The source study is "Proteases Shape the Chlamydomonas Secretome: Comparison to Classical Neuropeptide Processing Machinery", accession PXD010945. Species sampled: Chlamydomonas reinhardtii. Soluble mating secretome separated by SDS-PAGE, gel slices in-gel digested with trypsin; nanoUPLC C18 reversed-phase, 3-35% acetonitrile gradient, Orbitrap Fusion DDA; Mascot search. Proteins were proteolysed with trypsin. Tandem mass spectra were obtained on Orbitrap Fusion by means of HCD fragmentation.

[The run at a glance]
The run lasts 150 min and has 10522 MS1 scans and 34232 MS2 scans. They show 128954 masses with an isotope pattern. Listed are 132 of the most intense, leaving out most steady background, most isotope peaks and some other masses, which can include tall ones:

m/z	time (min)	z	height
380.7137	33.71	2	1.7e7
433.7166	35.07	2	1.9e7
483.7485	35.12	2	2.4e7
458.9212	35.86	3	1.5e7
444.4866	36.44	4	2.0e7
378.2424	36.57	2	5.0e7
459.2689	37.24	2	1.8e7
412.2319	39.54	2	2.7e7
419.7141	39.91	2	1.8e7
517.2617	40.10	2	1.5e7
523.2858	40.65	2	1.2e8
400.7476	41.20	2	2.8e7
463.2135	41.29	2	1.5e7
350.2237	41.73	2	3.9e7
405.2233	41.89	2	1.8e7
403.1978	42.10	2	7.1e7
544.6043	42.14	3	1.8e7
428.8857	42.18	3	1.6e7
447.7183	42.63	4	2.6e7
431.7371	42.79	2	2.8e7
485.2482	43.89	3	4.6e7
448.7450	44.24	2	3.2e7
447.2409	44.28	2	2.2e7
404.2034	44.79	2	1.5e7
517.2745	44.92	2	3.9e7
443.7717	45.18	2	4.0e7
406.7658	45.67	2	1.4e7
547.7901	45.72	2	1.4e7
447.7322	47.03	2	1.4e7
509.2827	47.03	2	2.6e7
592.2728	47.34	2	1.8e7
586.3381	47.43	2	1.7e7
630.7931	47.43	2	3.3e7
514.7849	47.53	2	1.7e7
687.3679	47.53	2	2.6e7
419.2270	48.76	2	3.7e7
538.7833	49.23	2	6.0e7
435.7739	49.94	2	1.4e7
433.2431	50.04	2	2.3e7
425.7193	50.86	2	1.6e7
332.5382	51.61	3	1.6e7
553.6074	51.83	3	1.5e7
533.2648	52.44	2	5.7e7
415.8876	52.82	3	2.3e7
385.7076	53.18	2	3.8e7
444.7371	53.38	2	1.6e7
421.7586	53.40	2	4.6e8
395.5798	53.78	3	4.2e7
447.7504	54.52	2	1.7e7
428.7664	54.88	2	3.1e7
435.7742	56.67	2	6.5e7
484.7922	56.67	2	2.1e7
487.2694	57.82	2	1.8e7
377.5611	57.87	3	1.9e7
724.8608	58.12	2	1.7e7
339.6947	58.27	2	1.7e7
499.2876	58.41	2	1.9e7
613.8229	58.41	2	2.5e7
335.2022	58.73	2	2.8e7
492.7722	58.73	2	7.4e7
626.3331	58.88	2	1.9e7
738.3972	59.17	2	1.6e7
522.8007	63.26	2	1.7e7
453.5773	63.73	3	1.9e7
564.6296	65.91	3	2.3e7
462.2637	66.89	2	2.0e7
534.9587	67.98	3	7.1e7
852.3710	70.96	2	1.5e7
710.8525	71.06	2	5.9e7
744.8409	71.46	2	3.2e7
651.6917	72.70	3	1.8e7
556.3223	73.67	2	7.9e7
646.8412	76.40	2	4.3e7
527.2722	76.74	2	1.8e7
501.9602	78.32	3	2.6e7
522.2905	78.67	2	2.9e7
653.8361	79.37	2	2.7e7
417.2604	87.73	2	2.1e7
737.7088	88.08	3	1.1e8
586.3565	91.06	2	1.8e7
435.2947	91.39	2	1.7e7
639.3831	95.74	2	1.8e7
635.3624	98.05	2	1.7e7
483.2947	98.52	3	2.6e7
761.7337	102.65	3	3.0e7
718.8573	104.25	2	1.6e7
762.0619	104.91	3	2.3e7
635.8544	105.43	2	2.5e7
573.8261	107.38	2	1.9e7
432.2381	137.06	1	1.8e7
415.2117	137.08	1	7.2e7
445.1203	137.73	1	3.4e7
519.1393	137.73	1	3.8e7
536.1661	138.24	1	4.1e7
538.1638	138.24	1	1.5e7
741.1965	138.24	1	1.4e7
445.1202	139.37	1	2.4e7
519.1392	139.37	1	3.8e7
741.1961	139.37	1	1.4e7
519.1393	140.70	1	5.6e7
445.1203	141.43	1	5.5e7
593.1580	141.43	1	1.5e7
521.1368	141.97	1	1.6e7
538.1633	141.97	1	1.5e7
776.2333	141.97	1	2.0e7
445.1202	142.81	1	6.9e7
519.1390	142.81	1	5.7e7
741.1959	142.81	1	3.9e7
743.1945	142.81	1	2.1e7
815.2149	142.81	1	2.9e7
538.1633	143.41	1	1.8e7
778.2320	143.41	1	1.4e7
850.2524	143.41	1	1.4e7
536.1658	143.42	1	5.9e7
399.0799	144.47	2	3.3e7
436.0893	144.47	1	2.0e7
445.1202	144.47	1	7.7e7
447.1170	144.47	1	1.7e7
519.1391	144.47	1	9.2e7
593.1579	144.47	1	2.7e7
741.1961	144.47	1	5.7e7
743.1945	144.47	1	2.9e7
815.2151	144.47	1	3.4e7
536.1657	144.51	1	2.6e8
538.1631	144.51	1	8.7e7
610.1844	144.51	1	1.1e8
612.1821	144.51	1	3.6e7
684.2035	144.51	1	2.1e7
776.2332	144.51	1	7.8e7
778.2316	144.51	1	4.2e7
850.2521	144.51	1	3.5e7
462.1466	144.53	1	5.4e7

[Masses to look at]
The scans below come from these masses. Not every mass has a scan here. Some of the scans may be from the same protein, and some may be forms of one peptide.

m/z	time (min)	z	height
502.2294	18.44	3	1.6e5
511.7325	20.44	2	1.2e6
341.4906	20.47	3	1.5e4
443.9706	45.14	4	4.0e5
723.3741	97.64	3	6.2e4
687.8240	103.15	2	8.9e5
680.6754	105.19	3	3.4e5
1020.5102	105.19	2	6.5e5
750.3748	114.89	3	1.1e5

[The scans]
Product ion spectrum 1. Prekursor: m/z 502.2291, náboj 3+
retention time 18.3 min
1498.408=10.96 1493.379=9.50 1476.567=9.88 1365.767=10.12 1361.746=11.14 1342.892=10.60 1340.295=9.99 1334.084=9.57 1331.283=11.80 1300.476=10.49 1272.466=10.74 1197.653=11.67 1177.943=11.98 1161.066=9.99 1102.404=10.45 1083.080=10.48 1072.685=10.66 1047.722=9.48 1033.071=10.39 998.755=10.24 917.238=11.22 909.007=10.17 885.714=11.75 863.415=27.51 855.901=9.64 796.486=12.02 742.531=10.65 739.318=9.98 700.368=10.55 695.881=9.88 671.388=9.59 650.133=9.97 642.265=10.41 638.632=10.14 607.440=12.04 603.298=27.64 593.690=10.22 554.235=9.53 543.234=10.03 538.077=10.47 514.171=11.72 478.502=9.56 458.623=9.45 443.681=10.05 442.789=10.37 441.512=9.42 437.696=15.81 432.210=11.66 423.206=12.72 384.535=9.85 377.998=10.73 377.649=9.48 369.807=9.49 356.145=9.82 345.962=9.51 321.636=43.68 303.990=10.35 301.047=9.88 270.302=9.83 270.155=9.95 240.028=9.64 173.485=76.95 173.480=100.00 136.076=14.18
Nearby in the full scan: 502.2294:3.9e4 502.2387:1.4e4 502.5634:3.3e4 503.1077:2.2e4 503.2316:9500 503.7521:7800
Ions assigned: y(5) (603.298) | y(7) +PY (863.415) | y(7)^2+ (432.210) | b(5) (642.265) | b(5)^2+ (321.636) | b(6) +P (739.318) | y(7)-H2O^2+ (423.206) | Imm-Y (136.076)
ID: KHM[Oxidation]NDPYTPEEK
Confidence: 0.90
Next best: -
From: coproporphyrinogen oxidase (Cpx1, Q9S7V1)

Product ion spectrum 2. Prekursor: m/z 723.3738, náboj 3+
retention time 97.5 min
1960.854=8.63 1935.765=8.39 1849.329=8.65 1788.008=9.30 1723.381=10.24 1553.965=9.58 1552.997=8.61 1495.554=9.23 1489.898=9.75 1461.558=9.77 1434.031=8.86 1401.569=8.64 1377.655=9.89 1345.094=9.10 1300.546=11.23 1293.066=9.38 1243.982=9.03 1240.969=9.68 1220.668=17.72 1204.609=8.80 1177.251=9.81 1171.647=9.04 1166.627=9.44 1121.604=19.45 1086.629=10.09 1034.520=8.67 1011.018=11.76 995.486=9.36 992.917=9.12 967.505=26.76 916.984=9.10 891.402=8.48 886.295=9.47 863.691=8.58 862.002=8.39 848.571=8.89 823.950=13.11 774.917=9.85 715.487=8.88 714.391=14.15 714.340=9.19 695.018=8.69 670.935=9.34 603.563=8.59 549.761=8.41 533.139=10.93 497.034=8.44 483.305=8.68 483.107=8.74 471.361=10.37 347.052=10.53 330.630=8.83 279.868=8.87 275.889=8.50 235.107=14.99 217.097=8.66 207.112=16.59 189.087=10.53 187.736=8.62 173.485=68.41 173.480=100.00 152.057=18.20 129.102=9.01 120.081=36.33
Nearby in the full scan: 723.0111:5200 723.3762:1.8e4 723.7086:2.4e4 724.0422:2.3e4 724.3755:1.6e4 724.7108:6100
Ions assigned: y(9) (1121.604) | y(10) +V (1220.668) | y(14)^2+ (823.950) | y(16)^2+ +DA (916.984) | y(17)^2+ +T (967.505) | y(18)^2+ +S (1011.018) | b(2) +FS (235.107) | y(1)-H2O (129.102) | b(2)-H2O (217.097) | a(2) (207.112) | Imm-F (120.081)
ID: FSTDAVNNVVEAYC[Carbamidomethyl]PIIKK
Confidence: 0.90
Next best: -
From: coproporphyrinogen oxidase (Cpx1, Q9S7V1)

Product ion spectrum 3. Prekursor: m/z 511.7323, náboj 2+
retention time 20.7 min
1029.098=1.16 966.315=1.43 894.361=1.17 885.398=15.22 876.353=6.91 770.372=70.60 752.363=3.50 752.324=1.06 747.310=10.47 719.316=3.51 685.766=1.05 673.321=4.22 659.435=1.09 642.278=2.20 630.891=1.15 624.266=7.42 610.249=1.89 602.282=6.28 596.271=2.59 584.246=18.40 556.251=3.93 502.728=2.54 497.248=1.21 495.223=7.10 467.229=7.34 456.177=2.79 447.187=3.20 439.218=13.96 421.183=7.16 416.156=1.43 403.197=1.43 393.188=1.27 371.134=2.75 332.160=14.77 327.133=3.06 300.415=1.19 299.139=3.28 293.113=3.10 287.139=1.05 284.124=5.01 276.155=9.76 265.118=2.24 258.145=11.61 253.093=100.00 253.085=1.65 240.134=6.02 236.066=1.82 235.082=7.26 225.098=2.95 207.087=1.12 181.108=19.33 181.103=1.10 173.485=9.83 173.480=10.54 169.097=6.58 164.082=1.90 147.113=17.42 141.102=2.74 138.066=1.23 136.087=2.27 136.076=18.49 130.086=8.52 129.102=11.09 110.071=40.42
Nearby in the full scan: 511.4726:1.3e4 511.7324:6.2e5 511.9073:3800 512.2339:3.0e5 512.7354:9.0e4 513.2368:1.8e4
Ions assigned: y(1) +K (147.113) | y(2) +E (276.155) | y(3) +Y (439.218) | y(4) +Y (602.282) | y(5) +A (673.321) | y(6) +P (770.372) | y(7) +D (885.398) | b(2) +HD (253.093) | b(4) +PA (421.183) | b(5) +Y (584.246) | b(6) +Y (747.310) | b(7) +E (876.353) | y(1)-H2O (129.102) | y(1)-NH3 (130.086) | y(2)-H2O (258.145) | y(6)-H2O (752.363) | b(2)-H2O (235.082) | a(2) (225.098) | a(4) (393.188) | a(5) (556.251) | a(6) (719.316) | parent-H2O^2+ (502.728) | PA-CO internal (141.102) | PA internal (169.097) | YE-CO internal (265.118) | DPA internal (284.124) | YE internal (293.113) | YY-CO internal (299.139) | YY internal (327.133) | PAY internal (332.160) | DPAY internal (447.187) | YYE internal (456.177) | PAYY internal (495.223) | PAYYE internal (624.266) | Imm-H (110.071) | Imm-Y (136.076)
ID: HDPAYYEK
Confidence: 0.99
Next best: -
From: coproporphyrinogen oxidase (Cpx1, Q9S7V1)

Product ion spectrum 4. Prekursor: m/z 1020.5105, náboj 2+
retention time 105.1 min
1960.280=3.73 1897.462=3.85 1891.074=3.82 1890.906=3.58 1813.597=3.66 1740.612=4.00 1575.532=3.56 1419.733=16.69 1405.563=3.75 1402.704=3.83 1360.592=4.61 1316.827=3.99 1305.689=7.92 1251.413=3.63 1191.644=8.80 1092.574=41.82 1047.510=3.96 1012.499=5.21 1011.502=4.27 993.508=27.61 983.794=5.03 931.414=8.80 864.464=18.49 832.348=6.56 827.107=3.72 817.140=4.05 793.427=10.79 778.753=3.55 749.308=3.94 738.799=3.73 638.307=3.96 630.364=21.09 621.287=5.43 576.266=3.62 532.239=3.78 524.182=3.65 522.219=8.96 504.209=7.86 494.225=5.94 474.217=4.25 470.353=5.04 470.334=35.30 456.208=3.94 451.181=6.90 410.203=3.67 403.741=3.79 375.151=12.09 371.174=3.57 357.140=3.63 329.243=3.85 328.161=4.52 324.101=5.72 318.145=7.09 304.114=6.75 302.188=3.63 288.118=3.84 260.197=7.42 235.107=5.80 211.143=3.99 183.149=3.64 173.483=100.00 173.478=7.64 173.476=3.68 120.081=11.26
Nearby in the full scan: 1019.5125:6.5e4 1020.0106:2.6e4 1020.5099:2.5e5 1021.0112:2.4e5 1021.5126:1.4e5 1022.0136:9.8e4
Compared with scan 2, this peptide measures about 128.09 Da lighter. Recurring here: scan 2's b(2). Shifted by that mass: scan 2's y(9) to 993.508 (y(8) here), y(10) to 1092.574 (y(9) here).
Ions assigned: y(2) +IK (260.197) | y(4) +PI (470.334) | y(5) +C[Carbamidomethyl] (630.364) | y(6) +Y (793.427) | y(7) +A (864.464) | y(8) +E (993.508) | y(9) +V (1092.574) | y(10) +V (1191.644) | y(11) +N (1305.689) | y(12) +N (1419.733) | b(2) +FS (235.107) | b(4) +TD (451.181) | b(5) +A (522.219) | b(6) +V (621.287) | b(10) (1047.510) | y(12)-NH3 (1402.704) | b(3)-H2O (318.145) | b(5)-H2O (504.209) | b(8)-NH3 (832.348) | b(9)-NH3 (931.414) | a(5) (494.225) | parent-H2O^2+ (1011.502) | PI-CO internal (183.149) | PI internal (211.143) | TDA internal (288.118) | STD internal (304.114) | YC[Carbamidomethyl] internal (324.101) | VNN internal (328.161) | C[Carbamidomethyl]PI internal (371.174) | STDA internal (375.151) | EAYC[Carbamidomethyl] internal (524.182) | Imm-F (120.081)
ID: FSTDAVNNVVEAYC[Carbamidomethyl]PIIK
Confidence: 0.99
Next best: -
From: coproporphyrinogen oxidase (Cpx1, Q9S7V1)

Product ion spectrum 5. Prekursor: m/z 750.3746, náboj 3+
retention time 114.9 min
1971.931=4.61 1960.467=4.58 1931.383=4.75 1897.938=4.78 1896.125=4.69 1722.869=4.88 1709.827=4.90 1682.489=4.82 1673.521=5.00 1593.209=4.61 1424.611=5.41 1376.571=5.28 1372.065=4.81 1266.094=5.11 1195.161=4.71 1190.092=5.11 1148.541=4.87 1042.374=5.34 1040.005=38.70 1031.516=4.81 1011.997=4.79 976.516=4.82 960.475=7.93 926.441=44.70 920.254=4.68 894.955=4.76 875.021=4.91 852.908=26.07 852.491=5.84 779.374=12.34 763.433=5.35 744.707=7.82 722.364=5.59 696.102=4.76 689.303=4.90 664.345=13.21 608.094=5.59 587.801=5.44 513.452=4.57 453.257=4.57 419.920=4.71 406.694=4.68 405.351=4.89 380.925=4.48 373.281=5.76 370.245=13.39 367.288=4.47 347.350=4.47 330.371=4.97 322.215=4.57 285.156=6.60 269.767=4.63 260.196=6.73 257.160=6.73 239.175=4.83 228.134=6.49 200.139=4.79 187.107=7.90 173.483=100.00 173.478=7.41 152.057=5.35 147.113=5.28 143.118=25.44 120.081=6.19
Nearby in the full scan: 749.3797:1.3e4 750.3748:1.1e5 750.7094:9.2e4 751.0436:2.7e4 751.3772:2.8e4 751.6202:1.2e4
Ions assigned: y(1) +K (147.113) | y(2) +L (260.196) | y(3) +I (373.281) | y(11)^2+ (664.345) | y(13)^2+ +DD (779.374) | y(14)^2+ +F (852.908) | y(15)^2+ +F (926.441) | y(18)^2+ +GGI (1040.005) | b(3) +GLG (228.134) | b(4) +G (285.156) | a(2) (143.118) | a(3) (200.139) | a(4) (257.160) | Imm-F (120.081)
ID: GLGGIFFDDLNDRN[Deamidated]PEDILK
Confidence: 0.50
Next best: GLGGIFFDDLN[Deamidated]DRNPEDILK [0.40]
From: coproporphyrinogen oxidase (Cpx1, Q9S7V1)

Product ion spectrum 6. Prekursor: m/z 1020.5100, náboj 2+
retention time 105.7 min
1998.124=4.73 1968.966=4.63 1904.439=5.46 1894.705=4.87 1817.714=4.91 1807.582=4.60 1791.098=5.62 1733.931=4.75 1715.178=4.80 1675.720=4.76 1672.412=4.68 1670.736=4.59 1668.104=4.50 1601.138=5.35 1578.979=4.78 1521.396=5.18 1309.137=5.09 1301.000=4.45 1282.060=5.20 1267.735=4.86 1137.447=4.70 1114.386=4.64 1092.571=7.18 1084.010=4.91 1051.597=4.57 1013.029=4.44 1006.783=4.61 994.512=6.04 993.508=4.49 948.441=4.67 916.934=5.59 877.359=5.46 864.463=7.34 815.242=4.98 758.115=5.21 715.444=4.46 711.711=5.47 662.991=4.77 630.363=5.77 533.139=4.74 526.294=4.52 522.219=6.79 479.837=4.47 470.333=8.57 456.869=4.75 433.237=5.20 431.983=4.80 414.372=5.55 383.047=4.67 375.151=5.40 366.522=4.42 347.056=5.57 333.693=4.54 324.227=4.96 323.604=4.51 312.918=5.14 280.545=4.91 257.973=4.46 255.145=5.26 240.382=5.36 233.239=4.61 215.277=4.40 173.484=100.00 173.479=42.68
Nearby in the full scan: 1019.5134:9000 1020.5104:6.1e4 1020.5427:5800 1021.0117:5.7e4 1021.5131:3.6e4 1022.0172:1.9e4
The same precursor as scan 4. Recurring here: scan 4's b(5), y(4), y(5), y(7), y(8) and y(9).
Ions assigned: y(4) (470.333) | y(5) +C[Carbamidomethyl] (630.363) | y(7) +AY (864.463) | y(8) +E (993.508) | y(9) +V (1092.571) | b(5) (522.219) | b(9) (948.441)
ID: FSTDAVNNVVEAYC[Carbamidomethyl]PIIK
Confidence: 0.90
Next best: -
From: coproporphyrinogen oxidase (Cpx1, Q9S7V1)

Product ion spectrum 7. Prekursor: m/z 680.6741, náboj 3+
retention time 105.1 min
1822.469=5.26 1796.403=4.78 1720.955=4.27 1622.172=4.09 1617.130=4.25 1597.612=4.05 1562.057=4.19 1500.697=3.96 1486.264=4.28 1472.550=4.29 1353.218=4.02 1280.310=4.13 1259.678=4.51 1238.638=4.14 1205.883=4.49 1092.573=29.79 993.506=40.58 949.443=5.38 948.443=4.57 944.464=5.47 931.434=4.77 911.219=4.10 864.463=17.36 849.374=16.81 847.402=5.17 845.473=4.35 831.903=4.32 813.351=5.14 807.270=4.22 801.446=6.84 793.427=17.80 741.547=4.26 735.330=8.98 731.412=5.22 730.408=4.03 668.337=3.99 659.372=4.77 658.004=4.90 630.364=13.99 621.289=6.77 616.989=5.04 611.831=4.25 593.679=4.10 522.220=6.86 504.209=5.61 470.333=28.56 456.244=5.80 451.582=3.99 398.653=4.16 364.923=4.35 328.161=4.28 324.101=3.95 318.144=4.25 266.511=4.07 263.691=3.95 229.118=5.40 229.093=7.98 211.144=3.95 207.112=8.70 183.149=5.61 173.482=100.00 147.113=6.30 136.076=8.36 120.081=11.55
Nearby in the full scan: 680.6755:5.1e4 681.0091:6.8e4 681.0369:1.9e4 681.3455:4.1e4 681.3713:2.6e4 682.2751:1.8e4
The same neutral mass as scan 6, at another charge. Recurring here: that scan's b(5), b(9), y(4), y(5), y(7), y(8) and y(9).
Ions assigned: y(1) +K (147.113) | y(4) +PII (470.333) | y(5) +C[Carbamidomethyl] (630.364) | y(6) +Y (793.427) | y(7) +A (864.463) | y(8) +E (993.506) | y(9) +V (1092.573) | b(5) (522.220) | b(6) +V (621.289) | b(7) +N (735.330) | b(8) +N (849.374) | b(9) +V (948.443) | b(3)-H2O (318.144) | b(5)-H2O (504.209) | a(2) (207.112) | PI-CO internal (183.149) | PI internal (211.144) | NN internal (229.093) | VE internal (229.118) | YC[Carbamidomethyl] internal (324.101) | VNN internal (328.161) | Imm-F (120.081) | Imm-Y (136.076) | b(9) M+1 (949.443)
ID: FSTDAVNNVVEAYC[Carbamidomethyl]PIIK
Confidence: 0.99
Next best: -
From: coproporphyrinogen oxidase (Cpx1, Q9S7V1)

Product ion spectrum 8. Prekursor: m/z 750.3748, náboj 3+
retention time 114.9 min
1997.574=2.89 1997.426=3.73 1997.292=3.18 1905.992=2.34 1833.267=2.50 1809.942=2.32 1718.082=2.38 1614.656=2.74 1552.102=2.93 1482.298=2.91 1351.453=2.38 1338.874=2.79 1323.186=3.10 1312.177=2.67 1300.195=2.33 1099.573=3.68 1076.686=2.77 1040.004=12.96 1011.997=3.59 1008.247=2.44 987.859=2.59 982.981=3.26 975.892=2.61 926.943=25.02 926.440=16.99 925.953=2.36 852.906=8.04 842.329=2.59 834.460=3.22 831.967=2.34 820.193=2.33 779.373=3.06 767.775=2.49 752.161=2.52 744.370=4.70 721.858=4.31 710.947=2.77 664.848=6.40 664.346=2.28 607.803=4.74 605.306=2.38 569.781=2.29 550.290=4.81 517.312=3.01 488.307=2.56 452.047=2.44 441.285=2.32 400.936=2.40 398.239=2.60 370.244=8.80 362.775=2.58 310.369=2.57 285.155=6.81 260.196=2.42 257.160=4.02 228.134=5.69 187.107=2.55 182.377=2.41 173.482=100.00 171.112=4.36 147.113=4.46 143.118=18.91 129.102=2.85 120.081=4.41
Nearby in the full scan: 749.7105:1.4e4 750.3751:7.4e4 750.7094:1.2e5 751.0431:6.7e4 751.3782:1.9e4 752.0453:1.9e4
Ions assigned: y(1) +K (147.113) | y(2) +L (260.196) | y(4) +DI (488.307) | y(9) (1099.573) | y(9)^2+ (550.290) | y(10)^2+ +N[Deamidated] (607.803) | y(11)^2+ +L (664.346) | y(12)^2+ +D (721.858) | y(13)^2+ +D (779.373) | y(14)^2+ +F (852.906) | y(15)^2+ +F (926.440) | y(16)^2+ +I (982.981) | y(18)^2+ +GG (1040.004) | b(2) +GL (171.112) | b(3) +G (228.134) | b(4) +G (285.155) | b(5) +I (398.239) | y(1)-H2O (129.102) | a(2) (143.118) | a(4) (257.160) | a(5) (370.244) | parent-H2O^3+ (744.370) | Imm-F (120.081) | y(15)^2+ M+1 (926.943)
ID: GLGGIFFDDLN[Deamidated]DRNPEDILK
Confidence: 0.99
Next best: -
From: coproporphyrinogen oxidase (Cpx1, Q9S7V1)

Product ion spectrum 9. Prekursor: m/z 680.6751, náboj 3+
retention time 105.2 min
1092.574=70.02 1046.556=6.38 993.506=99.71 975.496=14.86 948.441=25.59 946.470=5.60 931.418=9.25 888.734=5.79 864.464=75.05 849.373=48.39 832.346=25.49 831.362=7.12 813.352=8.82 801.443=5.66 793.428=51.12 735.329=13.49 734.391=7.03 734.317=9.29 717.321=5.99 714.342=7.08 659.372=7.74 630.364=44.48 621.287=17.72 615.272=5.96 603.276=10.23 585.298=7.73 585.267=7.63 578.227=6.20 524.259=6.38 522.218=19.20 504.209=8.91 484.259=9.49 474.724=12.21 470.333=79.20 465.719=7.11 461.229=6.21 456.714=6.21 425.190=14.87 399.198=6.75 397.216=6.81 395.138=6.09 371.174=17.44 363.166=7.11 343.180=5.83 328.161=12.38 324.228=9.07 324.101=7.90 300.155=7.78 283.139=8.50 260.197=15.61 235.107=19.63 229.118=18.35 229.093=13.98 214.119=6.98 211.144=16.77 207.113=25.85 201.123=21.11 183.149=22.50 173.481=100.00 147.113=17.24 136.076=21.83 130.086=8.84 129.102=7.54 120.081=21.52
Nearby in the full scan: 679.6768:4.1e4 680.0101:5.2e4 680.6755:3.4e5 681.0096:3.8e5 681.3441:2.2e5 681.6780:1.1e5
Same neutral mass as scan 6, at another charge. Shared peaks include scan 6's b(5), b(9), y(4), y(5), y(7), y(8) and y(9).
Ions assigned: y(1) +K (147.113) | y(2) +I (260.197) | y(4) +PI (470.333) | y(5) +C[Carbamidomethyl] (630.364) | y(6) +Y (793.428) | y(6)^2+ (397.216) | y(7) +A (864.464) | y(8) +E (993.506) | y(9) +V (1092.574) | b(2) +FS (235.107) | b(5) +TDA (522.218) | b(6) +V (621.287) | b(7) +N (735.329) | b(8) +N (849.373) | b(9) +V (948.441) | y(1)-H2O (129.102) | y(1)-NH3 (130.086) | y(8)-H2O (975.496) | b(5)-H2O (504.209) | b(6)-H2O (603.276) | b(7)-H2O (717.321) | b(8)-H2O (831.362) | b(8)-NH3 (832.346) | b(9)-NH3 (931.418) | a(2) (207.113) | PI-CO internal (183.149) | VE-CO internal (201.123) | PI internal (211.144) | VN internal (214.119) | NN internal (229.093) | VE internal (229.118) | VEA internal (300.155) | YC[Carbamidomethyl] internal (324.101) | PII internal (324.228) | VNN internal (328.161) | C[Carbamidomethyl]PI internal (371.174) | AYC[Carbamidomethyl] internal (395.138) | AVNN internal (399.198) | C[Carbamidomethyl]PII internal (484.259) | Imm-F (120.081) | Imm-Y (136.076)
ID: FSTDAVNNVVEAYC[Carbamidomethyl]PIIK
Confidence: 0.99
Next best: -
From: coproporphyrinogen oxidase (Cpx1, Q9S7V1)

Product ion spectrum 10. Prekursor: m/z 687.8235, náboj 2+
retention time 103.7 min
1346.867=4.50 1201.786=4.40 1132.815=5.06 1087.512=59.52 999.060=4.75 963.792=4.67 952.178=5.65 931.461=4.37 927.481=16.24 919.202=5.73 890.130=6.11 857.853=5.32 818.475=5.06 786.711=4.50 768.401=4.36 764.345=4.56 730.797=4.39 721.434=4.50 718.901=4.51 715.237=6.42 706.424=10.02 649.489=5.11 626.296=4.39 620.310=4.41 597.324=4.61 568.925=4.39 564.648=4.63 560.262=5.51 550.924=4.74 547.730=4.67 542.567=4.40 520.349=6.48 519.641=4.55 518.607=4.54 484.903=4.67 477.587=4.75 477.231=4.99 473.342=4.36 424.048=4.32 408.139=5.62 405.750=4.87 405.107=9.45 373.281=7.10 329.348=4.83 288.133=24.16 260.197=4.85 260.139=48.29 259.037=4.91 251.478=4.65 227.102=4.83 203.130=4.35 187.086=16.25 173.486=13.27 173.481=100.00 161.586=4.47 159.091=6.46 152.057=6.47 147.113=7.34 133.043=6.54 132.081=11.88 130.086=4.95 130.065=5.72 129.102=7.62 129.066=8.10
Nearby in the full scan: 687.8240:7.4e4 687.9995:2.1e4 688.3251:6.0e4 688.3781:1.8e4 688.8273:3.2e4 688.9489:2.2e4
Ions assigned: y(1) +K (147.113) | y(2) +I (260.197) | y(3) +L (373.281) | y(4) +F (520.349) | y(7) +DEY (927.481) | y(8) +C[Carbamidomethyl] (1087.512) | b(2) +TW (288.133) | y(1)-H2O (129.102) | y(1)-NH3 (130.086) | a(2) (260.139) | C[Carbamidomethyl]DE internal (405.107) | DEY internal (408.139) | Imm-C(cam) (133.043) | Imm-W (159.091)
ID: TWC[Carbamidomethyl]DEYFLIK
Confidence: 0.99
Next best: -
From: coproporphyrinogen oxidase (Cpx1, Q9S7V1)

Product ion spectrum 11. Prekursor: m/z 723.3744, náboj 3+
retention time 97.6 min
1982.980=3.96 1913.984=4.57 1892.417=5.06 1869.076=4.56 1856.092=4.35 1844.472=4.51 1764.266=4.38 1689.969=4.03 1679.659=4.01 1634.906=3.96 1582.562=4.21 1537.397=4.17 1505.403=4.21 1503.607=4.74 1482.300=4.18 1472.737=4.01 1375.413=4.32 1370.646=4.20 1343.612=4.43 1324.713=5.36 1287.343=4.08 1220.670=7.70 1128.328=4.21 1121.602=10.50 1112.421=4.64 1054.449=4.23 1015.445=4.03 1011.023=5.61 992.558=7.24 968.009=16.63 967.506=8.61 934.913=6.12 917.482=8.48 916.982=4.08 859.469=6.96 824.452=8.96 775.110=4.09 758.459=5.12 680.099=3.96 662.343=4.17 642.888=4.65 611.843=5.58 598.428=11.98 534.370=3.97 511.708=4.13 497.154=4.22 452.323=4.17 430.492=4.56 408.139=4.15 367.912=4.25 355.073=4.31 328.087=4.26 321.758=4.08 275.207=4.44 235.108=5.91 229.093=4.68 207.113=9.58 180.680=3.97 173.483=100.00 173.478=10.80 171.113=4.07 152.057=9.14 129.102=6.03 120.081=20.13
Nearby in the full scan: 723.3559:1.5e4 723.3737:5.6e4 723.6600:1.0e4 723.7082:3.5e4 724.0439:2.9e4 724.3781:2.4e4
Same precursor as scan 2 and at about the same time. Recurring here: that scan's b(2), y(9), y(10), y(16)^2+, y(17)^2+ and y(18)^2+.
Ions assigned: y(2) +KK (275.207) | y(5) +PII (598.428) | y(6) +C[Carbamidomethyl] (758.459) | y(8) +AY (992.558) | y(9) +E (1121.602) | y(10) +V (1220.670) | y(15)^2+ (859.469) | y(16)^2+ +D (916.982) | y(17)^2+ +T (967.506) | y(18)^2+ +S (1011.023) | b(2) +FS (235.108) | y(1)-H2O (129.102) | a(2) (207.113) | PIIK internal (452.323) | Imm-F (120.081) | y(16)^2+ M+1 (917.482) | y(17)^2+ M+1 (968.009)
ID: FSTDAVNNVVEAYC[Carbamidomethyl]PIIKK
Confidence: 0.99
Next best: -
From: coproporphyrinogen oxidase (Cpx1, Q9S7V1)

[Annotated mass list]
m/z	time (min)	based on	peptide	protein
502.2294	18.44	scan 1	KHM[Oxidation]NDPYTPEEK	Cpx1
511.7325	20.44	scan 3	HDPAYYEK	Cpx1
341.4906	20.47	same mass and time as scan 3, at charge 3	HDPAYYEK	Cpx1
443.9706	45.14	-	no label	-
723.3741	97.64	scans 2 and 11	FSTDAVNNVVEAYC[Carbamidomethyl]PIIKK	Cpx1
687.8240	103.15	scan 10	TWC[Carbamidomethyl]DEYFLIK	Cpx1
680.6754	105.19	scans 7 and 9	FSTDAVNNVVEAYC[Carbamidomethyl]PIIK	Cpx1
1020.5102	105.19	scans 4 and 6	FSTDAVNNVVEAYC[Carbamidomethyl]PIIK	Cpx1
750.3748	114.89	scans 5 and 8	GLGGIFFDDLN[Deamidated]DRNPEDILK	Cpx1

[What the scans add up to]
- Scans 1, 2, 3, 4, 5, 6, 7, 8, 9, 10 and 11: 6 peptides of coproporphyrinogen oxidase (Cpx1, Q9S7V1). These scans cover residues 220-227, 230-239 and 246-295 of its 365 residues.